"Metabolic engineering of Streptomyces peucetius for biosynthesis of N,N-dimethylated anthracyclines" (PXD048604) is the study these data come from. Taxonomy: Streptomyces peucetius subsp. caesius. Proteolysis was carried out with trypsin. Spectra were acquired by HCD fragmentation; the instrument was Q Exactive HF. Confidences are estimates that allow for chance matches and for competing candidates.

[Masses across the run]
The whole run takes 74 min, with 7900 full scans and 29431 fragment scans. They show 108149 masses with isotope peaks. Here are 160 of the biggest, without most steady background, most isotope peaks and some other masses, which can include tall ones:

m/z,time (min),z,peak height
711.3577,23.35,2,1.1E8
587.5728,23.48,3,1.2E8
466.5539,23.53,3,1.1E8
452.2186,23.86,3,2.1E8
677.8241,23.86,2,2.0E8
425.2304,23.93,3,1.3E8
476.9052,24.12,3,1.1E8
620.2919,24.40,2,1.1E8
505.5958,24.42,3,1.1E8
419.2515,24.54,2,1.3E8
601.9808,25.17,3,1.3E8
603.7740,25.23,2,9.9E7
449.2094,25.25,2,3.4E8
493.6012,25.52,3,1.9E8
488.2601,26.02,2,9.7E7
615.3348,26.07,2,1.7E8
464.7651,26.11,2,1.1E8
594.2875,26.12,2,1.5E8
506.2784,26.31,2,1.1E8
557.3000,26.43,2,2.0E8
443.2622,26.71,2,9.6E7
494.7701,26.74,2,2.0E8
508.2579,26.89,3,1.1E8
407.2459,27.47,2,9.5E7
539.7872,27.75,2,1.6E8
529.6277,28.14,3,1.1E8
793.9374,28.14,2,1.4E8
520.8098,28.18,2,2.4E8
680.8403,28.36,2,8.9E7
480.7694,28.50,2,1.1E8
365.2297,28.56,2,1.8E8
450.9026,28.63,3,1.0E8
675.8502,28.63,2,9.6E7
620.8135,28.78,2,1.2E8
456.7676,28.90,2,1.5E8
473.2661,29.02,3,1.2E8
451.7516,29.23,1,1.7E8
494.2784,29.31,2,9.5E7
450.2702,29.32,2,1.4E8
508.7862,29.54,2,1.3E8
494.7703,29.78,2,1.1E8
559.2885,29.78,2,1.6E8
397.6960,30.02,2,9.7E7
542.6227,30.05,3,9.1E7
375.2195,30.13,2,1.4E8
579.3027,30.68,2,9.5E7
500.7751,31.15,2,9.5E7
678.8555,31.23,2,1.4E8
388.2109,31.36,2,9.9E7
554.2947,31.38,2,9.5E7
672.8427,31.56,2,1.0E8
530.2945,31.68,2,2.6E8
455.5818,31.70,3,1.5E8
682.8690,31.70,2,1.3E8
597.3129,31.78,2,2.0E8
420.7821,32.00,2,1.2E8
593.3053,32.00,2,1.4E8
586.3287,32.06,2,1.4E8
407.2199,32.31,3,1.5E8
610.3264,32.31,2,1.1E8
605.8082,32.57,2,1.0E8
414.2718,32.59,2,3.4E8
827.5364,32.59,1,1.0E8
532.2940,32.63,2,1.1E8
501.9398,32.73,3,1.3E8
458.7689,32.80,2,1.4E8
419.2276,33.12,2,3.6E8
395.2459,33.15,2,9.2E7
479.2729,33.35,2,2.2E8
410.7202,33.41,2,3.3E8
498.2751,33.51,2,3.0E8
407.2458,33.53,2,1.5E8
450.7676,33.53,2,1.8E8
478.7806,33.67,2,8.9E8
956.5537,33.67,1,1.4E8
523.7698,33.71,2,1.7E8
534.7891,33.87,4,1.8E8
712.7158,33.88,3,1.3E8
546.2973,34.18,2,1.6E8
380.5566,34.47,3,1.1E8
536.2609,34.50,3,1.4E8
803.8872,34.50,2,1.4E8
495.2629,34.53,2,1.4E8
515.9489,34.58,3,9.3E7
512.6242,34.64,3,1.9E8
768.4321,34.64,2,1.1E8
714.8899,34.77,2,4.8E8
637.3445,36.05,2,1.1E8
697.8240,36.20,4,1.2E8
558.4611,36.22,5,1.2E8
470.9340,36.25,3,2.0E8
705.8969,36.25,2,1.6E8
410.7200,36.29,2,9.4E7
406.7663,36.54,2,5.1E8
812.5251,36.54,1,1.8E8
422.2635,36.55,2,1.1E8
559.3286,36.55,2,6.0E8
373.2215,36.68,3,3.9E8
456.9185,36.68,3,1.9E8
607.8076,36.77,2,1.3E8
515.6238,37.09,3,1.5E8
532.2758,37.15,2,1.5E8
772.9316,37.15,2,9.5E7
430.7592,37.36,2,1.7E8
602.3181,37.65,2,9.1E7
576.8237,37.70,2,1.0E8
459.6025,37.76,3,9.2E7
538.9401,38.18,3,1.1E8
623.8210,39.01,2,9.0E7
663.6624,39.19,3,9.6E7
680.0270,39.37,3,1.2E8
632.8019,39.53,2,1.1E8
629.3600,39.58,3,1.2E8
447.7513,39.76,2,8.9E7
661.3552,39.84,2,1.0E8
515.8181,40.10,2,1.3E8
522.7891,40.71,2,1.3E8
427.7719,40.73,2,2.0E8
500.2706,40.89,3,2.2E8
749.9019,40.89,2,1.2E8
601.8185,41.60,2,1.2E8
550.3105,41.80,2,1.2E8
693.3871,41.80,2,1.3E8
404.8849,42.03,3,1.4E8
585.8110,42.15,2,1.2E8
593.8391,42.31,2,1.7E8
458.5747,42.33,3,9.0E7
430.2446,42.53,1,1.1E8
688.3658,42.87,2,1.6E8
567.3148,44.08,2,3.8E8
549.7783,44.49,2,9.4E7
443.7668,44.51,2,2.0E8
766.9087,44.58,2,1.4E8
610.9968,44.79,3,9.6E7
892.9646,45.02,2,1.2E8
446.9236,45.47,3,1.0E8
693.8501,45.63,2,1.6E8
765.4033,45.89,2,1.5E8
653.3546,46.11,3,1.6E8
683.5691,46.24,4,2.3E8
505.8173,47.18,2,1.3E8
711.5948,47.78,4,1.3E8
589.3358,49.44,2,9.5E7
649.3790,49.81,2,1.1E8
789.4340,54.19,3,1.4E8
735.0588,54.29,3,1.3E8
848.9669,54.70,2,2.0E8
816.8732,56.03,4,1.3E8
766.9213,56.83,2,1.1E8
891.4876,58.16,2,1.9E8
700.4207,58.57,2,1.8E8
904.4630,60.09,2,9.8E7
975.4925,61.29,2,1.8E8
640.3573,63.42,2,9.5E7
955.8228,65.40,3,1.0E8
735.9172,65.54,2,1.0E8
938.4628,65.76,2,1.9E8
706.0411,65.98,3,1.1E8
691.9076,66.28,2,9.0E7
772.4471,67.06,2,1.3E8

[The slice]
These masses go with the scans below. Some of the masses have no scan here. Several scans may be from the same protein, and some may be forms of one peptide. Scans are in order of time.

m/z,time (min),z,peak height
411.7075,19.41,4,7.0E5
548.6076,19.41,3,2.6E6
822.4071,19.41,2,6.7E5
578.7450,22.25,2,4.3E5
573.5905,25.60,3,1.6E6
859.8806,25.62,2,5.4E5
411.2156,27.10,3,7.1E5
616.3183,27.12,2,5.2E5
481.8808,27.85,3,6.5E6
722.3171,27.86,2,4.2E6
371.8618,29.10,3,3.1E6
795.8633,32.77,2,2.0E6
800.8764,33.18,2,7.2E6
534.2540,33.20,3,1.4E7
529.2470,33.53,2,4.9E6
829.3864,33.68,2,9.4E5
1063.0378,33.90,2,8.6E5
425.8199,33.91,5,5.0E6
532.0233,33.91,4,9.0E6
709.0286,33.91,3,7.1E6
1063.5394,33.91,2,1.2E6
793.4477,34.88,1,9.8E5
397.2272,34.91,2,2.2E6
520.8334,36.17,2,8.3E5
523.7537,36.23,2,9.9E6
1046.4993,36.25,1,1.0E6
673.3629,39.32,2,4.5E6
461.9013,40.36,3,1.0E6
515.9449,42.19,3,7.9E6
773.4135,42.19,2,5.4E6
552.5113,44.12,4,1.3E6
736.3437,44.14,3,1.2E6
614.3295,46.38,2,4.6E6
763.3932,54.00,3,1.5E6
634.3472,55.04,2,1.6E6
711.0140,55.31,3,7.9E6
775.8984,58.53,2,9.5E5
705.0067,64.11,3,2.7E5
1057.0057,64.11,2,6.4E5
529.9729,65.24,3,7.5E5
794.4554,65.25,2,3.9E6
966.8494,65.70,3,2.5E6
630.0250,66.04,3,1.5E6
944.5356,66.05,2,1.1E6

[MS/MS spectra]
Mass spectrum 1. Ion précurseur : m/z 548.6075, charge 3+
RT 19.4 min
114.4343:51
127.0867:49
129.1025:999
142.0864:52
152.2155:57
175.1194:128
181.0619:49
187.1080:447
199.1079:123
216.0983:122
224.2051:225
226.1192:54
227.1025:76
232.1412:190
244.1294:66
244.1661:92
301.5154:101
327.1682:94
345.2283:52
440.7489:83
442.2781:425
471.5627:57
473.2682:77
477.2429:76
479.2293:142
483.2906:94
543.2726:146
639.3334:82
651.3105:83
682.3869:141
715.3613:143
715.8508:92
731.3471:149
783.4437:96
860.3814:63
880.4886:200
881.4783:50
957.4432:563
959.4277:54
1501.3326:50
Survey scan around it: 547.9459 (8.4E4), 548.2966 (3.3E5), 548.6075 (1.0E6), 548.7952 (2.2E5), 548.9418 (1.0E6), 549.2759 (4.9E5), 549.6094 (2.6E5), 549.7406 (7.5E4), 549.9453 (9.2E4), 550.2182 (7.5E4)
Possible peptides:
1. DVKTDKPEC(+57.02)EPVAR	secure
Marked peaks: y1+ 175.1194, y3+ 345.2283, y4+ 442.2781, y6+ 731.3471, y7+ 860.3814, y8+ 957.4432, y8++ 479.2293, y9++ 543.2726, y11++ 651.3105, y12++ 715.3613, y12+++ 477.2429, a2+ 187.1080, internal KTDK 473.2682

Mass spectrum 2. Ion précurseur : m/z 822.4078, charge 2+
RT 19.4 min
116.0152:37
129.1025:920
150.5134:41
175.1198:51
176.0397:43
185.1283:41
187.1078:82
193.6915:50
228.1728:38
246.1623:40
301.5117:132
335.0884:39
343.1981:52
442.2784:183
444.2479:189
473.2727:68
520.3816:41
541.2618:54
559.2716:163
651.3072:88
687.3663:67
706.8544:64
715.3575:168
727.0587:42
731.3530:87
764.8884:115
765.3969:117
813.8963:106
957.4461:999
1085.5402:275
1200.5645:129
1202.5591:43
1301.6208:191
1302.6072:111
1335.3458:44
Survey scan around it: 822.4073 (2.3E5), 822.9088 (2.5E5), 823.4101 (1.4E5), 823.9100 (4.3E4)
The same neutral mass as scan 1, at another charge and at about the same time. Shared peaks include scan 1's y1+, y4+, y6+, y8+, y11++ and y12++.
Possible peptides:
1. DVKTDKPEC(+57.02)EPVAR	secure
Marked peaks: y1+ 175.1198, y4+ 442.2784, y6+ 731.3530, y8+ 957.4461, y9+ 1085.5402, y10+ 1200.5645, y11+ 1301.6208, y11++ 651.3072, y12++ 715.3575, y13++ 764.8884, b3+ 343.1981, b4+ 444.2479, b5+ 559.2716, b6+ 687.3663, b10+ 1202.5591, y12-NH3++ 706.8544, b5-H2O+ 541.2618, a2+ 187.1078, precursor-NH3++ 813.8963, internal VK 228.1728, internal KTDK 473.2727, y13++ 13C 765.3969

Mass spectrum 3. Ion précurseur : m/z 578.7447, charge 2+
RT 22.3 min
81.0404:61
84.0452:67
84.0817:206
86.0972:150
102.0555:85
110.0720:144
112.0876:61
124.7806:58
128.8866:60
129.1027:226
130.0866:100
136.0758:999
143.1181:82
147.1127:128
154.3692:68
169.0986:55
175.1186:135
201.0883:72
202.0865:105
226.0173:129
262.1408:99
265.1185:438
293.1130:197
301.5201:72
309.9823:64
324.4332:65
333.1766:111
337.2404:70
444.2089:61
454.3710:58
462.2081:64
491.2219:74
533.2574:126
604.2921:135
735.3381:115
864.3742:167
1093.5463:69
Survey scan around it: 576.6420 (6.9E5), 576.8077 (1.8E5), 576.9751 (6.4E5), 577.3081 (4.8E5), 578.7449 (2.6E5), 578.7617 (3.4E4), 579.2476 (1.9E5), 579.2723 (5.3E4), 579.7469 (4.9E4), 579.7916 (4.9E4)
Possible peptides:
1. YEEMAAEADK	secure
Protein: Energy-dependent translational throttle protein EttA (ettA, A0ABY6I5B5)
Marked peaks: y1+ 147.1127, y2+ 262.1408, y3+ 333.1766, y5+ 533.2574, y6+ 604.2921, y7+ 735.3381, y8+ 864.3742, b2+ 293.1130, y1-H2O+ 129.1027, y1-NH3+ 130.0866, y4-H2O+ 444.2089, a2+ 265.1185, internal AE 201.0883, E-H2O immonium 84.0452, K-NH3 immonium 84.0817, E immonium 102.0555, Y immonium 136.0758

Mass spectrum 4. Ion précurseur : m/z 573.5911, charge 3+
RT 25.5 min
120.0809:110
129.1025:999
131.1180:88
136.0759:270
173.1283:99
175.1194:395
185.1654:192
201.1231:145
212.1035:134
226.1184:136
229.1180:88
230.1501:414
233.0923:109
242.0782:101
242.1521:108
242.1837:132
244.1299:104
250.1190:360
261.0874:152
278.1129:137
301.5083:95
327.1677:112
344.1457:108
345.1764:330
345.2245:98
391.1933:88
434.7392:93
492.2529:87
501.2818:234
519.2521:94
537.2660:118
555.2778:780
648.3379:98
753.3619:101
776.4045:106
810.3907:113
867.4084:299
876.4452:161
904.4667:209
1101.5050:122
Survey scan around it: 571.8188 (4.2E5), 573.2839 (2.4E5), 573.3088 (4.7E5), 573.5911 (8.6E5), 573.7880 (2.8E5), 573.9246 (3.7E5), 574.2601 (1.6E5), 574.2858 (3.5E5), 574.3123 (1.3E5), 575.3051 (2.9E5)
Possible peptides:
1. NYEPNSFGGPHQTDR	secure
Marked peaks: y1+ 175.1194, y3+ 391.1933, y4+ 519.2521, y6+ 753.3619, y7+ 810.3907, y8+ 867.4084, y10+ 1101.5050, b2+ 278.1129, b2-NH3+ 261.0874, a2+ 250.1190, internal GGP 212.1035, F immonium 120.0809, Y immonium 136.0759

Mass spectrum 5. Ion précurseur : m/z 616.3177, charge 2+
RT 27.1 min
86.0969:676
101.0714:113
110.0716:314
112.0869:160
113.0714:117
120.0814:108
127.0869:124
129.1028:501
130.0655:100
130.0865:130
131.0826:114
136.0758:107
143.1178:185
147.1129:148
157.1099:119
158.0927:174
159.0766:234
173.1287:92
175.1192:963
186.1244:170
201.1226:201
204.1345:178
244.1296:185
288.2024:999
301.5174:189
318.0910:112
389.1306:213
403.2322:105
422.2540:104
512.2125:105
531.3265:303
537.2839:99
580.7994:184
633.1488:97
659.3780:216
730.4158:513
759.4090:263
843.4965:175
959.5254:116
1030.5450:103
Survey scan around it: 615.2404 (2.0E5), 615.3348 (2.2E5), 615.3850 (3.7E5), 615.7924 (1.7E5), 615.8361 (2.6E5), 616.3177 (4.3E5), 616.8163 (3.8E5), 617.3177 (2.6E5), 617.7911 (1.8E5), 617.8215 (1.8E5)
Possible peptides:
1. ASDDLAQKLDR	secure
Marked peaks: y1+ 175.1192, y3+ 403.2322, y4+ 531.3265, y5+ 659.3780, y6+ 730.4158, y7+ 843.4965, y7++ 422.2540, y9++ 537.2839, y10++ 580.7994, b2+ 159.0766, b4+ 389.1306, y1-H2O+ 157.1099, y1-NH3+ 158.0927, a2+ 131.0826, internal SDD 318.0910, L/I immonium 86.0969, Q immonium 101.0714, R-NH3 immonium 112.0869

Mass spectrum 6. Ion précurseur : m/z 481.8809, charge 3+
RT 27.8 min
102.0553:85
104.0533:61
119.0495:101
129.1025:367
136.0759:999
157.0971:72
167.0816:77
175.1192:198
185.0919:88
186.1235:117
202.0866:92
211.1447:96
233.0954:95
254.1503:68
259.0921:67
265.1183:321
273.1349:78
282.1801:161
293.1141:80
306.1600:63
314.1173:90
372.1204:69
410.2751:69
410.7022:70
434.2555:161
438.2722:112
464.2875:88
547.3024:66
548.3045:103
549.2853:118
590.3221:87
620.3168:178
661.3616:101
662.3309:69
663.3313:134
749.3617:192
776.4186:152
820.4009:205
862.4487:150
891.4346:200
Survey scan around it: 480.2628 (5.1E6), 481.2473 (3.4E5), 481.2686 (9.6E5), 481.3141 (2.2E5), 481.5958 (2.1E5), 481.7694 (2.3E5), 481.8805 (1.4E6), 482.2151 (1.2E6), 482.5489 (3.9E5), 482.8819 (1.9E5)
Relative to scan 3, this peptide measures about 287.15 Da heavier. Shared peaks include scan 3's b2+. Shifted by that mass: scan 3's y1+ to 434.2555 (y3+ here), y2+ to 549.2853 (y4+ here), y3+ to 620.3168 (y5+ here), y5+ to 820.4009 (y7+ here), y6+ to 891.4346 (y8+ here).
Possible peptides:
1. YEEMAAEADKMR	secure
Protein: Energy-dependent translational throttle protein EttA (ettA, A0ABY6I5B5)
Marked peaks: y1+ 175.1192, y2+ 306.1600, y3+ 434.2555, y4+ 549.2853, y5+ 620.3168, y6+ 749.3617, y7+ 820.4009, y7++ 410.7022, y8+ 891.4346, b2+ 293.1141, a2+ 265.1183, internal EE 259.0921, E immonium 102.0553, M immonium 104.0533, Y immonium 136.0759

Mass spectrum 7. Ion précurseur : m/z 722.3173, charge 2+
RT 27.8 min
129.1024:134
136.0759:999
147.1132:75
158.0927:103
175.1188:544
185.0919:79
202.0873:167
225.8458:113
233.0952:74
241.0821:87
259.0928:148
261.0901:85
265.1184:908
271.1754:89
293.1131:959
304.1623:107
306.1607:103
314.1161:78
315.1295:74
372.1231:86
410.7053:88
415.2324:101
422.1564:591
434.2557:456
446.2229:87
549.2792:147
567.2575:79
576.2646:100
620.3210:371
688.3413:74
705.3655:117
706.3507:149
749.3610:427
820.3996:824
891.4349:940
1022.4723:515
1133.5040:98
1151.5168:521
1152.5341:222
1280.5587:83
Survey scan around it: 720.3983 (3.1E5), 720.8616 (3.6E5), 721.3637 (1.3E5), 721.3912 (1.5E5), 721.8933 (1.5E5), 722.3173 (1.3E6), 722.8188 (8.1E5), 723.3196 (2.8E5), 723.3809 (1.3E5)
Same neutral mass as scan 6, at another charge and at about the same time. Recurring here: that scan's y2+, y3+, y4+, y5+, y6+, y7+, y7++ and y8+.
Possible peptides:
1. YEEMAAEADKMR	secure
Protein: Energy-dependent translational throttle protein EttA (ettA, A0ABY6I5B5)
Marked peaks: y1+ 175.1188, y2+ 306.1607, y3+ 434.2557, y4+ 549.2792, y5+ 620.3210, y6+ 749.3610, y7+ 820.3996, y7++ 410.7053, y8+ 891.4349, y8++ 446.2229, y9+ 1022.4723, y10+ 1151.5168, y10++ 576.2646, y11+ 1280.5587, b2+ 293.1131, b3+ 422.1564, y1-NH3+ 158.0927, y10-H2O+ 1133.5040, y10-H2O++ 567.2575, a2+ 265.1184, internal EM-CO 233.0952, internal EE-H2O 241.0821, internal EE 259.0928, internal EM 261.0901, Y immonium 136.0759

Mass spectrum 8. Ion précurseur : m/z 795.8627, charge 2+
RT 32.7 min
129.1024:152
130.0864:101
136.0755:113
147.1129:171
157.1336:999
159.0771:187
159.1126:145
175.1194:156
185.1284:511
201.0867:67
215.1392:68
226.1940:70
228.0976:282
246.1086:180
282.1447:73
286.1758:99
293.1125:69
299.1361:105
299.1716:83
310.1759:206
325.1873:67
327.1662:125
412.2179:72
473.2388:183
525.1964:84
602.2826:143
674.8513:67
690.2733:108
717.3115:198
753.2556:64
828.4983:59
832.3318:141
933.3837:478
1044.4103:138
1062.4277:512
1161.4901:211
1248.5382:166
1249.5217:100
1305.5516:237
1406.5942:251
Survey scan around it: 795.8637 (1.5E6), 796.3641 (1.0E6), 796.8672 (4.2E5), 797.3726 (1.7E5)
Possible peptides:
1. AITGSVETDDEYYK	secure
Marked peaks: y1+ 147.1129, y2+ 310.1759, y3+ 473.2388, y4+ 602.2826, y5+ 717.3115, y6+ 832.3318, y7+ 933.3837, y8+ 1062.4277, y9+ 1161.4901, y11+ 1305.5516, y12+ 1406.5942, b2+ 185.1284, b3+ 286.1758, y1-H2O+ 129.1024, y1-NH3+ 130.0864, y8-H2O+ 1044.4103, b4-H2O+ 325.1873, b5-H2O+ 412.2179, a2+ 157.1336, internal TG 159.0771, internal IT 215.1392, internal TGS-H2O 228.0976, internal TGS 246.1086, internal EY 293.1125, Y immonium 136.0755

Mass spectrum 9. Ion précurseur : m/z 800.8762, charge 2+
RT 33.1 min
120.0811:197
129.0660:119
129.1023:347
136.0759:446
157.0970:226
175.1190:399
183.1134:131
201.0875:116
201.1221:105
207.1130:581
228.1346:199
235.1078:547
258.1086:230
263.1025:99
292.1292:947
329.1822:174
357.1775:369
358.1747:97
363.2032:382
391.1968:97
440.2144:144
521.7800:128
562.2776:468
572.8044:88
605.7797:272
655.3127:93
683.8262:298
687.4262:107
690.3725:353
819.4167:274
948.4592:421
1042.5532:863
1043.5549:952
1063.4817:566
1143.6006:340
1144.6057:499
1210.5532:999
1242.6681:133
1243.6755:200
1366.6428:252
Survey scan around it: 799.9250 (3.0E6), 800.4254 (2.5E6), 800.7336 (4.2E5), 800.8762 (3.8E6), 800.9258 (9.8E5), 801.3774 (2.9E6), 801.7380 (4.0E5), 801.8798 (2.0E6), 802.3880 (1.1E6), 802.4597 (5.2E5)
Possible peptides:
1. AYGVFDEEKGC(+57.02)AVR	secure
Protein: Peroxiredoxin (OGH68_10705, A0ABY6I4K8)
Marked peaks: y1+ 175.1190, y5+ 562.2776, y6+ 690.3725, y7+ 819.4167, y8+ 948.4592, y9+ 1063.4817, y10+ 1210.5532, y10++ 605.7797, y11++ 655.3127, y12+ 1366.6428, y12++ 683.8262, b2+ 235.1078, b3+ 292.1292, b4+ 391.1968, a2+ 207.1130, a4+ 363.2032, internal FD 263.1025, F immonium 120.0811, Y immonium 136.0759
Probable second peptide in the scan: VGAEVTPEEAKELAR, 2+, precursor 799.93. Ions: b2+ 157.0970, b3+ 228.1346, b4+ 357.1775, y9+ 1042.5532, y10+ 1143.6006, y11+ 1242.6681

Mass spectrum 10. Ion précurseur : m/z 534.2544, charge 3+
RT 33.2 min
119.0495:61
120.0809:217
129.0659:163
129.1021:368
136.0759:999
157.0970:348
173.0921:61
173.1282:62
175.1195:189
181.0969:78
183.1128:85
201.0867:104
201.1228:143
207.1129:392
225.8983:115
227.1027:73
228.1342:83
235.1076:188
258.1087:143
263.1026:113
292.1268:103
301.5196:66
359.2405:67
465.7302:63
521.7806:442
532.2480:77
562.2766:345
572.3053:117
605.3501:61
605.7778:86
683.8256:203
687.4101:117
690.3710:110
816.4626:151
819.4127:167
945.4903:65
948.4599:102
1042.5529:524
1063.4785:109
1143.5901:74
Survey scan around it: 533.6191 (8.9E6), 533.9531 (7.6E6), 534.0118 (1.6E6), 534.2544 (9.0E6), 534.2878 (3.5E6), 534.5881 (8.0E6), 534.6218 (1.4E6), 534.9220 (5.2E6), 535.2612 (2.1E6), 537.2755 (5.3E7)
Same neutral mass as scan 9, in a different charge state and at about the same time. The peaks in common include that scan's y1+, y5+, y6+, y7+, y8+, y9+, y10++ and y12++.
Possible peptides:
1. AYGVFDEEKGC(+57.02)AVR	secure
Protein: Peroxiredoxin (OGH68_10705, A0ABY6I4K8)
Marked peaks: y1+ 175.1195, y5+ 562.2766, y6+ 690.3710, y7+ 819.4127, y8+ 948.4599, y9+ 1063.4785, y9++ 532.2480, y10++ 605.7778, y12++ 683.8256, b2+ 235.1076, b3+ 292.1268, y8-H2O++ 465.7302, a2+ 207.1129, internal FD 263.1026, F immonium 120.0809, Y immonium 136.0759
Probable second peptide in the scan: VGAEVTPEEAKELAR, 3+, precursor 533.62. Ions: b2+ 157.0970, b3+ 228.1342, y3+ 359.2405, y6+ 687.4101, y7+ 816.4626, y9+ 1042.5529

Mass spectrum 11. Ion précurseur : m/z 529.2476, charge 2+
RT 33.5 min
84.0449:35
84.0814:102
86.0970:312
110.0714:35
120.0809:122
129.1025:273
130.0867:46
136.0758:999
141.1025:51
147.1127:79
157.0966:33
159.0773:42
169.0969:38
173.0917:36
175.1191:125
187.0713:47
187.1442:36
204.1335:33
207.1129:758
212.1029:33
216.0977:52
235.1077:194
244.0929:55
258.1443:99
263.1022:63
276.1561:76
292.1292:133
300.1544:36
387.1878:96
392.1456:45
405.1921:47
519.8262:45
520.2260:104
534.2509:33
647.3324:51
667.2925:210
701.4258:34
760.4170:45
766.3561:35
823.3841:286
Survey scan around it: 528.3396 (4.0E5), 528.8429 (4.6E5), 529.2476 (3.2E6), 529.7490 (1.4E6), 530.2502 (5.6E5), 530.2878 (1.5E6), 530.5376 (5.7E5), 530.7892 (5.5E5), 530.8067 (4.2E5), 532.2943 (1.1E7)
Relative to scan 9, this peptide measures about 543.26 Da lighter. Recurring here: scan 9's b2+ and b3+. Moved by the same mass: scan 9's y6+ to 147.1127 (y1+ here), y7+ to 276.1561 (y2+ here), y9+ to 520.2260 (y4+ here), y10+ to 667.2925 (y5+ here), y12+ to 823.3841 (y7+ here).
Possible peptides:
1. AYGVFDEEK	secure
Protein: Peroxiredoxin (OGH68_10705, A0ABY6I4K8)
Marked peaks: y1+ 147.1127, y2+ 276.1561, y4+ 520.2260, y5+ 667.2925, y6+ 766.3561, y7+ 823.3841, b2+ 235.1077, b3+ 292.1292, y1-H2O+ 129.1025, y1-NH3+ 130.0867, y2-H2O+ 258.1443, y3-H2O+ 387.1878, a2+ 207.1129, internal GV 157.0966, internal FD 263.1022, internal FDE 392.1456, E-H2O immonium 84.0449, K-NH3 immonium 84.0814, F immonium 120.0809, Y immonium 136.0758

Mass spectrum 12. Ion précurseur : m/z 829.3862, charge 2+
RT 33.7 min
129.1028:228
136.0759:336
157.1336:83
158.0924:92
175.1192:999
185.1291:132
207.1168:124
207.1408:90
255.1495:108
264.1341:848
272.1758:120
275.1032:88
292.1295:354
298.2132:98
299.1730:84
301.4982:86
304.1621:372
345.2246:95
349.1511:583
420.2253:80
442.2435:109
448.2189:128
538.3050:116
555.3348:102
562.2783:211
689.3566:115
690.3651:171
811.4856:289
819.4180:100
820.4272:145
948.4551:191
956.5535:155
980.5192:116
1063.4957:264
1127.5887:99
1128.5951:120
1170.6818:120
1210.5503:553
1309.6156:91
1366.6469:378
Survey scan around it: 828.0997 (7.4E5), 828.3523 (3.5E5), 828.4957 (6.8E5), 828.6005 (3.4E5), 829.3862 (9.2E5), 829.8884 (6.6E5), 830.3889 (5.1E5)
Against scan 10, this peptide measures about 57.02 Da heavier. Recurring here: scan 10's y1+, y5+, y6+, y7+, y8+ and y9+. Shifted by that mass: scan 10's b2+ to 292.1295, b3+ to 349.1511.
Possible peptides:
1. (+57.02)-AYGVFDEEKGC(+57.02)AVR	favoured
Protein: Peroxiredoxin (OGH68_10705, A0ABY6I4K8), if the peptide is right
Marked peaks: y1+ 175.1192, y3+ 345.2246, y5+ 562.2783, y6+ 690.3651, y7+ 819.4180, y8+ 948.4551, y9+ 1063.4957, y10+ 1210.5503, y11+ 1309.6156, y12+ 1366.6469, b2+ 292.1295, b3+ 349.1511, b4+ 448.2189, y1-NH3+ 158.0924, a2+ 264.1341, a4+ 420.2253, Y immonium 136.0759

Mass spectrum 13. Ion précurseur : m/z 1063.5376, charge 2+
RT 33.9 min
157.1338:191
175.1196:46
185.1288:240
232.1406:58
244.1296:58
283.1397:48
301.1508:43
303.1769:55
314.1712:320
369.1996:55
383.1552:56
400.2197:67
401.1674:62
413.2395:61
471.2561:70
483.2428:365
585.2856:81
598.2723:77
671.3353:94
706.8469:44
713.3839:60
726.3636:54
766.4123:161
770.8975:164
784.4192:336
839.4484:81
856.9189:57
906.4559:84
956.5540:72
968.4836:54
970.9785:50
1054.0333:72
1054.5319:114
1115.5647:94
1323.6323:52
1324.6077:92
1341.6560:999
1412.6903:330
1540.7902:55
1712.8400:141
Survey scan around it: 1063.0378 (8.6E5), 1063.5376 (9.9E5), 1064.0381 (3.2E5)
Possible peptides:
1. AIEVGDKAPEFELKDNHGR as its M+1 isotope	secure
Protein: Peroxiredoxin (OGH68_10705, A0ABY6I4K8)
Marked peaks: y1+ 175.1196, y2+ 232.1406, y3+ 369.1996, y4+ 483.2428, y5+ 598.2723, y6+ 726.3636, y7+ 839.4484, y8+ 968.4836, y9+ 1115.5647, y11+ 1341.6560, y11++ 671.3353, y12+ 1412.6903, y12++ 706.8469, y13+ 1540.7902, y13++ 770.8975, y15+ 1712.8400, y15++ 856.9189, y16++ 906.4559, y17++ 970.9785, b2+ 185.1288, b3+ 314.1712, b4+ 413.2395, b6+ 585.2856, b7+ 713.3839, b8+ 784.4192, y11-H2O+ 1323.6323, b8-H2O+ 766.4123, a2+ 157.1338, precursor-H2O++ 1054.0333, precursor-NH3++ 1054.5319, internal DK 244.1296, internal GDK 301.1508, internal VGDK 400.2197, internal EVGD 401.1674, internal LKDN 471.2561

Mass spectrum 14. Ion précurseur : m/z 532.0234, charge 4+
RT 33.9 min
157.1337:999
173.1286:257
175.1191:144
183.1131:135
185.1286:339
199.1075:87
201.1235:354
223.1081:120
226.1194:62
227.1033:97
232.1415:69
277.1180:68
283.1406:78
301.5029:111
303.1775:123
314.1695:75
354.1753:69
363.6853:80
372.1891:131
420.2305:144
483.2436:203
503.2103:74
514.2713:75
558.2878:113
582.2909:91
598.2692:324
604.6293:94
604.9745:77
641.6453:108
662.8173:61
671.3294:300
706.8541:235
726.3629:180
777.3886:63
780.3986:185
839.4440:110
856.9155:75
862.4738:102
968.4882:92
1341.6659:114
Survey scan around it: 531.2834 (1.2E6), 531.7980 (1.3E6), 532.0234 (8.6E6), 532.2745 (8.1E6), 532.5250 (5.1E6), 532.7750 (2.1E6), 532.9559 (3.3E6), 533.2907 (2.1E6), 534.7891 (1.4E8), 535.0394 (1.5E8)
Possible peptides:
1. AIEVGDKAPEFELKDNHGR	secure
Protein: Peroxiredoxin (OGH68_10705, A0ABY6I4K8)
Marked peaks: y1+ 175.1191, y2+ 232.1415, y4+ 483.2436, y5+ 598.2692, y6+ 726.3629, y6++ 363.6853, y7+ 839.4440, y7++ 420.2305, y8+ 968.4882, y9++ 558.2878, y11+ 1341.6659, y11++ 671.3294, y12++ 706.8541, y13+++ 514.2713, y15++ 856.9155, y16+++ 604.6293, b2+ 185.1286, b3+ 314.1695, y11-NH3++ 662.8173, a2+ 157.1337, internal PE-CO 199.1075, internal PE 227.1033, internal EF 277.1180, internal GDKA 372.1891, internal PEFE 503.2103

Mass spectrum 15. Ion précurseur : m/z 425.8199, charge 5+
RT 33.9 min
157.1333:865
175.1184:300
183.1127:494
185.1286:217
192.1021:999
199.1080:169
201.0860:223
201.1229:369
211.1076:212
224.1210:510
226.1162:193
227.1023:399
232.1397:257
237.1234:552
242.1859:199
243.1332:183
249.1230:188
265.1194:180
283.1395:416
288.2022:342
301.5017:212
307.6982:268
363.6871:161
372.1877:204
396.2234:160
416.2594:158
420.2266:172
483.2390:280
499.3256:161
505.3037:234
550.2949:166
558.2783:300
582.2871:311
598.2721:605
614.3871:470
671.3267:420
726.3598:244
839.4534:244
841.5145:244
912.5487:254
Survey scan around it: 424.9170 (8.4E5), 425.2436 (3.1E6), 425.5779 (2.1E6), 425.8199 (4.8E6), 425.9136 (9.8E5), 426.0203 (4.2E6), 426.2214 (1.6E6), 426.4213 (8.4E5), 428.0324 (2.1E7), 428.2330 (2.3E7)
Same neutral mass as scan 14, in a different charge state and at about the same time. Recurring here: that scan's y4+, y5+, y6+, y6++, y7+, y7++, y9++ and y11++.
Possible peptides:
1. AIEVGDKAPEFELKDNHGR	secure
Protein: Peroxiredoxin (OGH68_10705, A0ABY6I4K8)
Marked peaks: y1+ 175.1184, y2+ 232.1397, y4+ 483.2390, y5+ 598.2721, y6+ 726.3598, y6++ 363.6871, y7+ 839.4534, y7++ 420.2266, y9++ 558.2783, y11++ 671.3267, b2+ 185.1286, a2+ 157.1333, internal GDKA 372.1877

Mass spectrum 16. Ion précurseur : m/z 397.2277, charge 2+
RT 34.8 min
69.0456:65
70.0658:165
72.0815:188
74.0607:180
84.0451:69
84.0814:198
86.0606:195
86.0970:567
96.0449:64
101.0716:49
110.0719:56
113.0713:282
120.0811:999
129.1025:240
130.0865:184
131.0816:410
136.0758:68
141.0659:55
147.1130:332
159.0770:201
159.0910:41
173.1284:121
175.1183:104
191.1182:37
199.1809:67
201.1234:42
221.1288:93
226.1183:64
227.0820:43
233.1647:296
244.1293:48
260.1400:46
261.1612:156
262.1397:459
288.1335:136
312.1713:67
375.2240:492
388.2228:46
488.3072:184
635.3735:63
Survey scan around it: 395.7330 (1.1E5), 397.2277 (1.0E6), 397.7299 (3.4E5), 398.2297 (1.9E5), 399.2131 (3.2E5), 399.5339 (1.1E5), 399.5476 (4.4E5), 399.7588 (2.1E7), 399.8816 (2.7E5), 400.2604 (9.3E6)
Possible peptides:
1. GTFIIDK	secure
Protein: Peroxiredoxin (OGH68_10705, A0ABY6I4K8)
Marked peaks: y1+ 147.1130, y2+ 262.1397, y3+ 375.2240, y4+ 488.3072, y5+ 635.3735, b2+ 159.0770, y1-H2O+ 129.1025, y1-NH3+ 130.0865, y2-H2O+ 244.1293, b2-H2O+ 141.0659, b3-H2O+ 288.1335, a2+ 131.0816, precursor-H2O++ 388.2228, internal FI-CO 233.1647, internal FI 261.1612, T immonium 74.0607, K-NH3 immonium 84.0814, L/I immonium 86.0970, F immonium 120.0811

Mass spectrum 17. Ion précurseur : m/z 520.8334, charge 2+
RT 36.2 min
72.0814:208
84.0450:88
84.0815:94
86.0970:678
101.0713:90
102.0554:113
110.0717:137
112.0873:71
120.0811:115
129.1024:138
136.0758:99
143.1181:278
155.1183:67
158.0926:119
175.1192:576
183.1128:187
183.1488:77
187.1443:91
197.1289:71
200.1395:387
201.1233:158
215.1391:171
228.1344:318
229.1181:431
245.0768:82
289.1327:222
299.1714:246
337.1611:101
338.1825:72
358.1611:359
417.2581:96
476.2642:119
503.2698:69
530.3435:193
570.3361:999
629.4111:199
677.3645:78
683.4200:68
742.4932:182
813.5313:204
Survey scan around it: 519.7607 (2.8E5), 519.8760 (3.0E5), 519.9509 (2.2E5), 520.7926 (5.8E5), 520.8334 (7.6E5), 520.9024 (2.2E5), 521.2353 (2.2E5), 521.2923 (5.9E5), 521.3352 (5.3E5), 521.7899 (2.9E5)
Possible peptides: unassigned

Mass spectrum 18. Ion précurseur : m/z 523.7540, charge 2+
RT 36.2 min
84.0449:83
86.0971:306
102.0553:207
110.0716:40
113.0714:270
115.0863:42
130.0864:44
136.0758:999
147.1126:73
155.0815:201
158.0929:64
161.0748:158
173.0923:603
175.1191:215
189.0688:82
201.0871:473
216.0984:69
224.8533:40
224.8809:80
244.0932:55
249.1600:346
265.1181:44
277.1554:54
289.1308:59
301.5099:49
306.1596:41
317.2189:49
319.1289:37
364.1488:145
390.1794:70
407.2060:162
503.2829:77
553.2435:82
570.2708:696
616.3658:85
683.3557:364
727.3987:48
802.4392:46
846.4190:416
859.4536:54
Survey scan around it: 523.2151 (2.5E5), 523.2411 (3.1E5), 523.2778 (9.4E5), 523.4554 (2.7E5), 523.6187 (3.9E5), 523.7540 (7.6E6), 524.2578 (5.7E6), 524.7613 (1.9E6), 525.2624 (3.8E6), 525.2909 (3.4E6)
Possible peptides:
1. AEYIYTMR	secure
Protein: Energy-dependent translational throttle protein EttA (ettA, A0ABY6I5B5)
Marked peaks: y1+ 175.1191, y2+ 306.1596, y3+ 407.2060, y4+ 570.2708, y5+ 683.3557, y6+ 846.4190, b2+ 201.0871, b3+ 364.1488, y1-NH3+ 158.0929, y2-NH3+ 289.1308, y3-NH3+ 390.1794, y4-NH3+ 553.2435, a2+ 173.0923, internal YI-CO 249.1600, internal YT 265.1181, internal YI 277.1554, E-H2O immonium 84.0449, L/I immonium 86.0971, E immonium 102.0553, Y immonium 136.0758

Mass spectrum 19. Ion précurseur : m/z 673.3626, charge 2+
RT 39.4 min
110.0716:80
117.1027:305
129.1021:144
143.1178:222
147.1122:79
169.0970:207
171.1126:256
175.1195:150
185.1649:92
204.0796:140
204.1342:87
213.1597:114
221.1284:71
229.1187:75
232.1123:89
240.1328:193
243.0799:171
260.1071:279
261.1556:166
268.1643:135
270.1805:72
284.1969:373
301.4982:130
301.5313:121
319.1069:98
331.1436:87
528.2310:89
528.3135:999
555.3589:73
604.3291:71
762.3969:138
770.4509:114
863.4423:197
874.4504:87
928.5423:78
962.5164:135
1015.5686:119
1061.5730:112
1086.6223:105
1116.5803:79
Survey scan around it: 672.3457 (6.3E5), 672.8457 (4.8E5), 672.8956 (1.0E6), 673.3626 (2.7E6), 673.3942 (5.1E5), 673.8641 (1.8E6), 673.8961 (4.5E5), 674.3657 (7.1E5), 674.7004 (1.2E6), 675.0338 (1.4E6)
Possible peptides:
1. VC(+57.02)ASSSLIPAVNK	secure
Protein: Acyl-CoA dehydrogenase (OGH68_13950, A0ABY6I660)
Marked peaks: y1+ 147.1122, y2+ 261.1556, y5+ 528.3135, y9+ 928.5423, y10+ 1015.5686, y11+ 1086.6223, b2+ 260.1071, b3+ 331.1436, y1-H2O+ 129.1021, a2+ 232.1123, internal PAV 268.1643, internal C(+57.02)AS 319.1069

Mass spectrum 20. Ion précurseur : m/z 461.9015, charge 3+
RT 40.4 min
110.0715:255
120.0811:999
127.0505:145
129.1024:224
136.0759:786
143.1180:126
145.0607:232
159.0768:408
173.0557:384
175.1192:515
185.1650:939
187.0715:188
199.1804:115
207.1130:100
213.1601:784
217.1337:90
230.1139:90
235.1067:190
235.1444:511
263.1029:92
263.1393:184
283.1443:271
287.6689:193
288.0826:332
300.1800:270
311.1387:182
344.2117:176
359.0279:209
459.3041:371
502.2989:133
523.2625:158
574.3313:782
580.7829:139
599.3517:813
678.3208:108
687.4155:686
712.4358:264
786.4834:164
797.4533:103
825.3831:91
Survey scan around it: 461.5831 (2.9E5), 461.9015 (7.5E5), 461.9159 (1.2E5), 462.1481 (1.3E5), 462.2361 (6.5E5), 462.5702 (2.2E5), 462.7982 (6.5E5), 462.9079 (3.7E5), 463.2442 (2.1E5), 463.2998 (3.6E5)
Possible peptides:
1. DGDFYVLN(+0.98)GVKR	secure
Protein: Acyl-CoA dehydrogenase (OGH68_13950, A0ABY6I660)
Marked peaks: y1+ 175.1192, y4+ 459.3041, y5+ 574.3313, y5++ 287.6689, y6+ 687.4155, y6++ 344.2117, y7+ 786.4834, b2+ 173.0557, b3+ 288.0826, a2+ 145.0607, internal VL-CO 185.1650, internal VL 213.1601, internal DF-CO 235.1067, internal YV-CO 235.1444, internal DF 263.1029, internal YV 263.1393, internal FY-CO 283.1443, internal FY 311.1387, F immonium 120.0811, Y immonium 136.0759

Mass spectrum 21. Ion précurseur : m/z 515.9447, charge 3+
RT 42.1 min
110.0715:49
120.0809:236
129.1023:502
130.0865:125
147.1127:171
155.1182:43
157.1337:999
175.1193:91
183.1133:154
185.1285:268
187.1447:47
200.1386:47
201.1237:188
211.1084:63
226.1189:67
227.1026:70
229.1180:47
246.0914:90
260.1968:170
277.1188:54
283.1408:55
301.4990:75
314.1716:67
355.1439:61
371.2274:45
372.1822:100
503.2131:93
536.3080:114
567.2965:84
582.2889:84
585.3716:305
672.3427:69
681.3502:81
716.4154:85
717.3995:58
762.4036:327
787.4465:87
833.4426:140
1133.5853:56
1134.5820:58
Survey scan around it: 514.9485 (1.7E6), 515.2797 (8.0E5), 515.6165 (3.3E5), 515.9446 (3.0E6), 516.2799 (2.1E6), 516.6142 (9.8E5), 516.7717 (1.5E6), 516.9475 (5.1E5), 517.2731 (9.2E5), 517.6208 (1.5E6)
Relative to scan 15, this peptide measures about 579.25 Da lighter. Recurring here: that scan's b2+. Shifted by that mass: that scan's y6+ to 147.1127 (y1+ here), y7+ to 260.1968 (y2+ here).
Possible peptides:
1. AIEVGDKAPEFELK	secure
Protein: Peroxiredoxin (OGH68_10705, A0ABY6I4K8)
Marked peaks: y1+ 147.1127, y2+ 260.1968, y4+ 536.3080, y6+ 762.4036, y7+ 833.4426, y10+ 1133.5853, y10++ 567.2965, y12++ 681.3502, b2+ 185.1285, b3+ 314.1716, y1-H2O+ 129.1023, y1-NH3+ 130.0865, y3-H2O+ 371.2274, y12-H2O++ 672.3427, a2+ 157.1337, internal KA 200.1386, internal EV-CO 201.1237, internal EV-H2O 211.1084, internal PE 227.1026, internal EV 229.1180, internal EF 277.1188, internal PEFE 503.2131, F immonium 120.0809, y10+ 13C 1134.5820
Probable second peptide in the scan: GGMAMPITVR, 2+, precursor 516.77. Ions: y1+ 175.1193, b3+ 246.0914, y5+ 585.3716, y6+ 716.4154, y7+ 787.4465

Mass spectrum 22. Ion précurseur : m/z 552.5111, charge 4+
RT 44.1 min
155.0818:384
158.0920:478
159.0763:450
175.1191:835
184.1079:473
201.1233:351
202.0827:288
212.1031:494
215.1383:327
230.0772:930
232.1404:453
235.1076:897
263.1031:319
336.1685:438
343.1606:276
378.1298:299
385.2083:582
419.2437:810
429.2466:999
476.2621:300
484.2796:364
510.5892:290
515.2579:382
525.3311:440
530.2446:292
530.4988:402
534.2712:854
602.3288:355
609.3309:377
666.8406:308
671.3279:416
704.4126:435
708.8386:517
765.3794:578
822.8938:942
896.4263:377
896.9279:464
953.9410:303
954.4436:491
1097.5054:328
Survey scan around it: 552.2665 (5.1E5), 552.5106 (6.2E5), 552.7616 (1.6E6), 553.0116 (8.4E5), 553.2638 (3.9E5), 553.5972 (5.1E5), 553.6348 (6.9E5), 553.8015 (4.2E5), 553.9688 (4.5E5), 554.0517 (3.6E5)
Possible peptides:
1. AGTADFDLYRPAEEHDMLR	secure
Protein: Acyl-CoA dehydrogenase (OGH68_13950, A0ABY6I660)
Marked peaks: y1+ 175.1191, y3+ 419.2437, y4+ 534.2712, y5+ 671.3279, y5++ 336.1685, y9+ 1097.5054, y11++ 708.8386, y12++ 765.3794, y12+++ 510.5892, y13++ 822.8938, y14++ 896.4263, y15++ 953.9410, y1-NH3+ 158.0920, b3-H2O+ 212.1031, internal DFD 378.1298, y14++ 13C 896.9279, y15++ 13C 954.4436

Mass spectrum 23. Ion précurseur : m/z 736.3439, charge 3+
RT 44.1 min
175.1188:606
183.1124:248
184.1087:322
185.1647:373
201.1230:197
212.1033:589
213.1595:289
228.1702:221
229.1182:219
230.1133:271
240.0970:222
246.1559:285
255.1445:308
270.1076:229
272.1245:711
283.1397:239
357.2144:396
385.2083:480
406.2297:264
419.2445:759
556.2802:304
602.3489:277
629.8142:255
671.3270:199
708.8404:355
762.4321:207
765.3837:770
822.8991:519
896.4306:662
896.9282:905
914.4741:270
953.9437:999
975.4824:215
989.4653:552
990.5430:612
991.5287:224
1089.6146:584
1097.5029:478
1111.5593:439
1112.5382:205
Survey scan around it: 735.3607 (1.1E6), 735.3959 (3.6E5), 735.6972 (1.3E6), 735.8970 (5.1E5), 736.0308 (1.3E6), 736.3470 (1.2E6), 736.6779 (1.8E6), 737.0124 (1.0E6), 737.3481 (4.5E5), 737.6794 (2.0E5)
Same neutral mass as scan 22, in a different charge state and at about the same time. The peaks in common include that scan's y3+, y5+, y9+, y11++, y12++, y13++, y14++ and y15++.
Possible peptides:
1. AGTADFDLYRPAEEHDMLR	secure
Protein: Acyl-CoA dehydrogenase (OGH68_13950, A0ABY6I660)
Marked peaks: y1+ 175.1188, y3+ 419.2445, y5+ 671.3270, y9+ 1097.5029, y11++ 708.8404, y12++ 765.3837, y13++ 822.8991, y14++ 896.4306, y15++ 953.9437, y16++ 989.4653, b3+ 230.1133, b3-H2O+ 212.1033, b4-H2O+ 283.1397, internal DL-CO 201.1230, internal DL 229.1182, y14++ 13C 896.9282

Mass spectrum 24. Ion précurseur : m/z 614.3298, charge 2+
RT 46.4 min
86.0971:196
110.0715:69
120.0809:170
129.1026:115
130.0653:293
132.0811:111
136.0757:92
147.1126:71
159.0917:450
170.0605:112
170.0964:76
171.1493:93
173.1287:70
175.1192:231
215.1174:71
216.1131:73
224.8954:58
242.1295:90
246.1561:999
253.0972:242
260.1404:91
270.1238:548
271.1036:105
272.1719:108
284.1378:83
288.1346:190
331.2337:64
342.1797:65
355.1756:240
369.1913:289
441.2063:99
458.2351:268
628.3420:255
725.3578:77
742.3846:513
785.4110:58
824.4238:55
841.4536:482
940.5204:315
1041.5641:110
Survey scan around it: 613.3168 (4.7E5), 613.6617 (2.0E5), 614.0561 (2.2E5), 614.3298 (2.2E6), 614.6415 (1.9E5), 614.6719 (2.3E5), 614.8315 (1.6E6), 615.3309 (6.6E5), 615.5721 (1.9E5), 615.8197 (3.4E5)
Possible peptides:
1. WTVVNGLPDAR	secure
Protein: Peroxiredoxin (OGH68_10705, A0ABY6I4K8)
Marked peaks: y1+ 175.1192, y2+ 246.1561, y4+ 458.2351, y6+ 628.3420, y7+ 742.3846, y8+ 841.4536, y9+ 940.5204, y10+ 1041.5641, b2+ 288.1346, y4-NH3+ 441.2063, y7-NH3+ 725.3578, y8-NH3+ 824.4238, b2-H2O+ 270.1238, b3-H2O+ 369.1913, a2+ 260.1404, L/I immonium 86.0971, W immonium 159.0917

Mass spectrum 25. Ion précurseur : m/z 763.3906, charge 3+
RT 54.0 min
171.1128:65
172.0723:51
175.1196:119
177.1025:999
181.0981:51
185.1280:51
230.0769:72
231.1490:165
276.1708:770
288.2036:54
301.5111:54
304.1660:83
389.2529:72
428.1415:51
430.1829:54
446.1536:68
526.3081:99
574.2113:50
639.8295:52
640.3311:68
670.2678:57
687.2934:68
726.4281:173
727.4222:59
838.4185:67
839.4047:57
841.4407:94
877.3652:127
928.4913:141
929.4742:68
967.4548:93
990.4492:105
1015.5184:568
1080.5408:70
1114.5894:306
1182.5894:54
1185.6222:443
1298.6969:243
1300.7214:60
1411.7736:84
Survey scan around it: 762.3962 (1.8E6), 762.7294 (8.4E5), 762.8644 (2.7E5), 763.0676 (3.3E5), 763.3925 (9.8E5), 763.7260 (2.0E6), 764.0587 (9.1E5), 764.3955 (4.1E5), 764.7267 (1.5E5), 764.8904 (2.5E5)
Possible peptides:
1. (+57.02)-FVNDDTQLLAVSSDSIHTLR	favoured
Protein: Peroxiredoxin (OGH68_10705, A0ABY6I4K8), if the peptide is right
Marked peaks: y1+ 175.1196, y2+ 288.2036, y3+ 389.2529, y4+ 526.3081, y6+ 726.4281, y7+ 841.4407, y8+ 928.4913, y9+ 1015.5184, y10+ 1114.5894, y11+ 1185.6222, y12+ 1298.6969, y13+ 1411.7736, b2+ 304.1660, b7+ 877.3652, b8+ 990.4492, a1+ 177.1025, a2+ 276.1708, internal AV 171.1128, internal LA 185.1280, internal ND 230.0769, internal NDDT 446.1536

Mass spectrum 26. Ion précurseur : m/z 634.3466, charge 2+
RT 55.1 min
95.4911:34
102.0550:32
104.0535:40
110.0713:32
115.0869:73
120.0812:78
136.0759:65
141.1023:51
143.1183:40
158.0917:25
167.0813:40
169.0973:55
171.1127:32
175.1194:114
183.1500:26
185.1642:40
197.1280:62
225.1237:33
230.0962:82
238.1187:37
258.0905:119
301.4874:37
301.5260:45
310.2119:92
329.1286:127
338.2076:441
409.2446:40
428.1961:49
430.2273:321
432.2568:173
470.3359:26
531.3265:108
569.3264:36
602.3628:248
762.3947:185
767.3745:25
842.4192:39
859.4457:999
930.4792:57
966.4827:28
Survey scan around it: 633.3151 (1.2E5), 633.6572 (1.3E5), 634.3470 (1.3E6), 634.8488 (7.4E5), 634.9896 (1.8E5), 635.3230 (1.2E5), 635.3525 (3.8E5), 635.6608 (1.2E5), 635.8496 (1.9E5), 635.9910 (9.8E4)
Possible peptides:
1. (-17.03)-QILAPC(+57.02)AVGSLR	secure
Marked peaks: y1+ 175.1194, y4+ 432.2568, y5+ 531.3265, y6+ 602.3628, y7+ 762.3947, y8+ 859.4457, y8++ 430.2273, y9+ 930.4792, b2+ 225.1237, b3+ 338.2076, b4+ 409.2446, y1-NH3+ 158.0917, y8-NH3+ 842.4192, a2+ 197.1280, a3+ 310.2119, internal AP-CO 141.1023, internal AV-CO 143.1183, internal AP 169.0973, internal AV 171.1127, internal PC(+57.02)-CO 230.0962, internal PC(+57.02) 258.0905, internal APC(+57.02) 329.1286, internal PC(+57.02)AV 428.1961

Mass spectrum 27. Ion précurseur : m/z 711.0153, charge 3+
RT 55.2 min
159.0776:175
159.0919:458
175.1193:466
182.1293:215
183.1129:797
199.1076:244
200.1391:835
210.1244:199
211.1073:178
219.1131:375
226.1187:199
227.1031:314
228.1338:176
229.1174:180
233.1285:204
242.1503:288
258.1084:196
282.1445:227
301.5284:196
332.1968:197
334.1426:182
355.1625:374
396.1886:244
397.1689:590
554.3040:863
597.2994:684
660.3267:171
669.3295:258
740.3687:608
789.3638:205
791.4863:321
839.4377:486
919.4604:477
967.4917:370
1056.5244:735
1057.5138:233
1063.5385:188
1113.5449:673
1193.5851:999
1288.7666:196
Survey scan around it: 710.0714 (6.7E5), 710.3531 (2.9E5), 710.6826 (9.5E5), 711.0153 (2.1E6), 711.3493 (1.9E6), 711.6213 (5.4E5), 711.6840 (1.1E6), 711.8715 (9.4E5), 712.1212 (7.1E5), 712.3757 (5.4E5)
Possible peptides:
1. QVADFFAGTPEQVADHLER as its M+1 isotope	probable
Marked peaks: y1+ 175.1193, y4+ 554.3040, y5+ 669.3295, y6+ 740.3687, y7+ 839.4377, y8+ 967.4917, y10+ 1193.5851, y10++ 597.2994, b2+ 228.1338, b2-H2O+ 210.1244, b2-NH3+ 211.1073, b3-NH3+ 282.1445, b4-H2O+ 396.1886, b4-NH3+ 397.1689, a2+ 200.1391, internal GT 159.0776, internal TP 199.1076, internal FA 219.1131, internal PE 227.1031, internal EQ 258.1084, internal PEQ 355.1625

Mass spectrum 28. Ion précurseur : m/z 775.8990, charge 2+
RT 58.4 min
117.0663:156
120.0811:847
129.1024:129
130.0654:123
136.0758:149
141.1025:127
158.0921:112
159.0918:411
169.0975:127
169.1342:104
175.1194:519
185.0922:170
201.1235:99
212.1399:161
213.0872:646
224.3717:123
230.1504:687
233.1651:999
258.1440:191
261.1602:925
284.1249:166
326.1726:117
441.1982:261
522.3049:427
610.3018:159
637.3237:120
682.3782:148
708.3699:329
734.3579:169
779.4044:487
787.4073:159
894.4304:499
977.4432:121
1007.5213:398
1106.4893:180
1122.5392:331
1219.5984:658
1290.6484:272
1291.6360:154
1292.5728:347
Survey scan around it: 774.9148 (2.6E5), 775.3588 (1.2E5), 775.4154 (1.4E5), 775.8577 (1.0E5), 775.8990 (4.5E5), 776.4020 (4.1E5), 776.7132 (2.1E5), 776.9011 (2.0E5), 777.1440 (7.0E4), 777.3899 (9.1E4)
Possible peptides:
1. FLAPDLDAADTFVR	secure
Marked peaks: y1+ 175.1194, y4+ 522.3049, y5+ 637.3237, y6+ 708.3699, y7+ 779.4044, y8+ 894.4304, y9+ 1007.5213, y10+ 1122.5392, y11+ 1219.5984, y11++ 610.3018, y12+ 1290.6484, b2+ 261.1602, y1-NH3+ 158.0921, a2+ 233.1651, internal AP-CO 141.1025, internal AP 169.0975, internal PD-CO 185.0922, internal PD 213.0872, internal APD 284.1249, internal PDL 326.1726, internal PDLD 441.1982, F immonium 120.0811

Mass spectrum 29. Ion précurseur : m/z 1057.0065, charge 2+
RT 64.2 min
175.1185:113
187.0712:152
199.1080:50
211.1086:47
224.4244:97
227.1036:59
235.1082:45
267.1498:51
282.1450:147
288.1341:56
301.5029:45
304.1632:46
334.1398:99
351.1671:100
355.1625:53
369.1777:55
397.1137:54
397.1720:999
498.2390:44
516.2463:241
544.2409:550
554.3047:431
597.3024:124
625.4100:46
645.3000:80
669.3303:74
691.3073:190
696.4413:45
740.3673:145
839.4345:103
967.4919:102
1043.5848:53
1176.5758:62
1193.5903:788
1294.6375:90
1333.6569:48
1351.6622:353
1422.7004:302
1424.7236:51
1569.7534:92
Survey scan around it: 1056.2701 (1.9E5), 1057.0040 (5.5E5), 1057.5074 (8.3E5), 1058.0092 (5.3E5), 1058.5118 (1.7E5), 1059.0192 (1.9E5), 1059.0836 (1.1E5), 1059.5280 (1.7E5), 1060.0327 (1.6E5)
Possible peptides:
1. (-17.03)-QVADFFAGTPEQVADHLER	secure
Marked peaks: y1+ 175.1185, y2+ 304.1632, y4+ 554.3047, y5+ 669.3303, y6+ 740.3673, y7+ 839.4345, y8+ 967.4919, y10+ 1193.5903, y10++ 597.3024, y11+ 1294.6375, y12+ 1351.6622, y13+ 1422.7004, y14+ 1569.7534, b2+ 211.1086, b3+ 282.1450, b4+ 397.1720, b5+ 544.2409, b6+ 691.3073, y10-NH3+ 1176.5758, y12-H2O+ 1333.6569, a4+ 369.1777, a5+ 516.2463, internal AD 187.0712, internal TP 199.1080, internal PE 227.1036, internal ADF 334.1398, internal PEQ 355.1625

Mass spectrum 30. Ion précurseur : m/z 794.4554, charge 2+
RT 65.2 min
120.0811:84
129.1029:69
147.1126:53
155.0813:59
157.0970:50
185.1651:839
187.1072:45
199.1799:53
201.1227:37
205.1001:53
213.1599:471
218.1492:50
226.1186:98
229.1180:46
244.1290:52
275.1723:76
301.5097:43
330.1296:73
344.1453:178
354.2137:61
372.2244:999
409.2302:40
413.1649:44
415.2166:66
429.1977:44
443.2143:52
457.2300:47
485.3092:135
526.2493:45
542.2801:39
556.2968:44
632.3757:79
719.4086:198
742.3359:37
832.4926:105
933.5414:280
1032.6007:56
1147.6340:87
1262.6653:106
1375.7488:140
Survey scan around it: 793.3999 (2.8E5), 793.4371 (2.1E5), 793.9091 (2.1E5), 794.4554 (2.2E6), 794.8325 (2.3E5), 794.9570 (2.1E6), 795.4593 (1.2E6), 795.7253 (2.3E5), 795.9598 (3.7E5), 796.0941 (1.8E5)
Possible peptides:
1. VILDDVTLSFLPGAK	secure
Protein: Energy-dependent translational throttle protein EttA (ettA, A0ABY6I5B5)
Marked peaks: y1+ 147.1126, y2+ 218.1492, y3+ 275.1723, y4+ 372.2244, y5+ 485.3092, y6+ 632.3757, y7+ 719.4086, y8+ 832.4926, y9+ 933.5414, y10+ 1032.6007, y11+ 1147.6340, y12+ 1262.6653, y13+ 1375.7488, b2+ 213.1599, b5+ 556.2968, y1-H2O+ 129.1029, y2-NH3+ 201.1227, y4-H2O+ 354.2137, a2+ 185.1651, internal PG 155.0813, internal PGA 226.1186, internal LD 229.1180, internal DDV 330.1296, internal LDD 344.1453, internal LDDV 443.2143, internal ILDD 457.2300, F immonium 120.0811

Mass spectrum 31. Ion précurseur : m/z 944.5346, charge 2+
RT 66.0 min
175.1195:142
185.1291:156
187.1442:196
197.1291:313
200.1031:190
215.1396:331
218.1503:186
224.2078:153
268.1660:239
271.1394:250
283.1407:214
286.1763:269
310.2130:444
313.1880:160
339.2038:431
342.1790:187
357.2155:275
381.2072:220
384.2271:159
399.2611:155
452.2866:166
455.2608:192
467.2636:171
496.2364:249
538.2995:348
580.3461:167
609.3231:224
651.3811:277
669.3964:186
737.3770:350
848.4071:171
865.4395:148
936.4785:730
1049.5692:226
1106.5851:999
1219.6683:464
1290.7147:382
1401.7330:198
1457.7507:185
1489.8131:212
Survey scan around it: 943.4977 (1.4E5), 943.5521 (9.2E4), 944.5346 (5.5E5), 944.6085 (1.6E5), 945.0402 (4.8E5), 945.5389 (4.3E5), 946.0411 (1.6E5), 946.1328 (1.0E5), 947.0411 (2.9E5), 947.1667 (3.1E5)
Possible peptides:
1. ITIAAQALGIAQGALDYAK	secure
Protein: Acyl-CoA dehydrogenase (OGH68_13950, A0ABY6I660)
Marked peaks: y2+ 218.1503, y3+ 381.2072, y4+ 496.2364, y5+ 609.3231, y7+ 737.3770, y8+ 865.4395, y9+ 936.4785, y10+ 1049.5692, y11+ 1106.5851, y12+ 1219.6683, y13+ 1290.7147, y15+ 1489.8131, b2+ 215.1396, b4+ 399.2611, b7+ 669.3964, y8-NH3+ 848.4071, y14-NH3+ 1401.7330, b2-H2O+ 197.1291, b3-H2O+ 310.2130, b5-H2O+ 452.2866, b6-H2O+ 580.3461, b7-H2O+ 651.3811, a2+ 187.1442, internal IA 185.1291, internal AQ 200.1031, internal TIA-H2O 268.1660, internal AAQ 271.1394, internal TIA 286.1763, internal QAL 313.1880, internal AAQA 342.1790, internal TIAA 357.2155, internal IAAQ 384.2271

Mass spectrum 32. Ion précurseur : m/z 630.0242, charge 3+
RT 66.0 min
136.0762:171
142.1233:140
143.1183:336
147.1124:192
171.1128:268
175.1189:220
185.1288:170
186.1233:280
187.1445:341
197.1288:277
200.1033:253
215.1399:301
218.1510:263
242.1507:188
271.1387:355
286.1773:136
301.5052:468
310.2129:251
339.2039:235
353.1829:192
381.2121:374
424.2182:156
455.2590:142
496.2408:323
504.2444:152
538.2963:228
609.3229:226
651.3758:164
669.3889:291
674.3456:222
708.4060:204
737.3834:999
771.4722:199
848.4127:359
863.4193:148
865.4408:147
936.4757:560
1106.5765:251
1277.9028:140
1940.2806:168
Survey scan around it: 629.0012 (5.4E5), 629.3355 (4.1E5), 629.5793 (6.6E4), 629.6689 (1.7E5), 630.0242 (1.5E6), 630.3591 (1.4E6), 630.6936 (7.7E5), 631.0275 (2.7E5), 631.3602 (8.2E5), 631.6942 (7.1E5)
The same neutral mass as scan 31, at another charge and at about the same time. Recurring here: that scan's y2+, y3+, y4+, y5+, y7+, y8+, y9+ and y11+.
Possible peptides:
1. ITIAAQALGIAQGALDYAK	secure
Protein: Acyl-CoA dehydrogenase (OGH68_13950, A0ABY6I660)
Marked peaks: y1+ 147.1124, y2+ 218.1510, y3+ 381.2121, y4+ 496.2408, y5+ 609.3229, y7+ 737.3834, y8+ 865.4408, y9+ 936.4757, y11+ 1106.5765, b2+ 215.1399, b7+ 669.3889, y8-NH3+ 848.4127, y8-H2O++ 424.2182, b2-H2O+ 197.1288, b3-H2O+ 310.2129, b7-H2O+ 651.3758, a2+ 187.1445, internal LG-CO 143.1183, internal LG 171.1128, internal IA 185.1288, internal AQ 200.1033, internal ALG 242.1507, internal AAQ 271.1387, internal TIA 286.1773, Y immonium 136.0762

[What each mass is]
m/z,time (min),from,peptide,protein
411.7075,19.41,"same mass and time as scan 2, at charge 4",DVKTDKPEC(+57.02)EPVAR,-
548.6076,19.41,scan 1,DVKTDKPEC(+57.02)EPVAR,-
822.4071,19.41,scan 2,DVKTDKPEC(+57.02)EPVAR,-
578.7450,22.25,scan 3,YEEMAAEADK,ettA
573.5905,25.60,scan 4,NYEPNSFGGPHQTDR,-
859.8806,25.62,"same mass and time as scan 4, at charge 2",NYEPNSFGGPHQTDR,-
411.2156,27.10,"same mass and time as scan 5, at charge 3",ASDDLAQKLDR,-
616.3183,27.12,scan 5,ASDDLAQKLDR,-
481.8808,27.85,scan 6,YEEMAAEADKMR,ettA
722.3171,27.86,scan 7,YEEMAAEADKMR,ettA
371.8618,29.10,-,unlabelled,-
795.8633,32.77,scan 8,AITGSVETDDEYYK,-
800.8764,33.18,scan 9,AYGVFDEEKGC(+57.02)AVR,Peroxiredoxin (A0ABY6I4K8)
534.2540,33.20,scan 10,AYGVFDEEKGC(+57.02)AVR,Peroxiredoxin (A0ABY6I4K8)
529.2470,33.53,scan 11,AYGVFDEEK,Peroxiredoxin (A0ABY6I4K8)
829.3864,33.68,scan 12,(+57.02)-AYGVFDEEKGC(+57.02)AVR (uncertain),"Peroxiredoxin (A0ABY6I4K8), if the peptide is right"
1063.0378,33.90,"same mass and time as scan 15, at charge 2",AIEVGDKAPEFELKDNHGR,Peroxiredoxin (A0ABY6I4K8)
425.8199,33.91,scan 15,AIEVGDKAPEFELKDNHGR,Peroxiredoxin (A0ABY6I4K8)
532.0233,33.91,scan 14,AIEVGDKAPEFELKDNHGR,Peroxiredoxin (A0ABY6I4K8)
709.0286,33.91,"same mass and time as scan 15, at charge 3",AIEVGDKAPEFELKDNHGR,Peroxiredoxin (A0ABY6I4K8)
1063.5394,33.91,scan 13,AIEVGDKAPEFELKDNHGR as its M+1 isotope,Peroxiredoxin (A0ABY6I4K8)
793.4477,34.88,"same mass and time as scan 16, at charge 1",GTFIIDK,Peroxiredoxin (A0ABY6I4K8)
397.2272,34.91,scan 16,GTFIIDK,Peroxiredoxin (A0ABY6I4K8)
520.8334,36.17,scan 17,unlabelled,-
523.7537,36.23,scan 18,AEYIYTMR,ettA
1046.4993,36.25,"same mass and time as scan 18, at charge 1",AEYIYTMR,ettA
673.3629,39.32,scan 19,VC(+57.02)ASSSLIPAVNK,Acyl-CoA dehydrogenase (A0ABY6I660)
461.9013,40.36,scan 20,DGDFYVLN(+0.98)GVKR,Acyl-CoA dehydrogenase (A0ABY6I660)
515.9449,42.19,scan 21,AIEVGDKAPEFELK,Peroxiredoxin (A0ABY6I4K8)
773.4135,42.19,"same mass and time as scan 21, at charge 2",AIEVGDKAPEFELK,Peroxiredoxin (A0ABY6I4K8)
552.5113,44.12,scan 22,AGTADFDLYRPAEEHDMLR,Acyl-CoA dehydrogenase (A0ABY6I660)
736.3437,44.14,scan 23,AGTADFDLYRPAEEHDMLR,Acyl-CoA dehydrogenase (A0ABY6I660)
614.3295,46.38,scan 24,WTVVNGLPDAR,Peroxiredoxin (A0ABY6I4K8)
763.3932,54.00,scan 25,(+57.02)-FVNDDTQLLAVSSDSIHTLR (uncertain),"Peroxiredoxin (A0ABY6I4K8), if the peptide is right"
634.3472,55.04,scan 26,(-17.03)-QILAPC(+57.02)AVGSLR,-
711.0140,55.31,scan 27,QVADFFAGTPEQVADHLER as its M+1 isotope,-
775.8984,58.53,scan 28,FLAPDLDAADTFVR,-
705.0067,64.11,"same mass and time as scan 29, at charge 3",(-17.03)-QVADFFAGTPEQVADHLER,-
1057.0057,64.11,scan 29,(-17.03)-QVADFFAGTPEQVADHLER,-
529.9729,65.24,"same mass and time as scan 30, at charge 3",VILDDVTLSFLPGAK,ettA
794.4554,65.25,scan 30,VILDDVTLSFLPGAK,ettA
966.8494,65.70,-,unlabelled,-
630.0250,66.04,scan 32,ITIAAQALGIAQGALDYAK,Acyl-CoA dehydrogenase (A0ABY6I660)
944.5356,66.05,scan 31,ITIAAQALGIAQGALDYAK,Acyl-CoA dehydrogenase (A0ABY6I660)

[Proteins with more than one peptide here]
- Scans 3, 6, 7, 18 and 30: 4 peptides of Energy-dependent translational throttle protein EttA (ettA, A0ABY6I5B5). These scans cover residues 2-9, 19-33 and 291-302 of its 554 residues.
- Scans 9, 10, 11, 13, 14, 15, 16, 21 and 24: 6 peptides of Peroxiredoxin (OGH68_10705, A0ABY6I4K8). These scans cover residues 2-20, 104-124 and 130-140 of its 152 residues. Scans 12 and 25 may belong here too.
- Scans 19, 20, 22, 23, 31 and 32: 4 peptides of Acyl-CoA dehydrogenase (OGH68_13950, A0ABY6I660). These scans cover residues 2-20, 86-98, 150-161 and 250-268 of its 385 residues.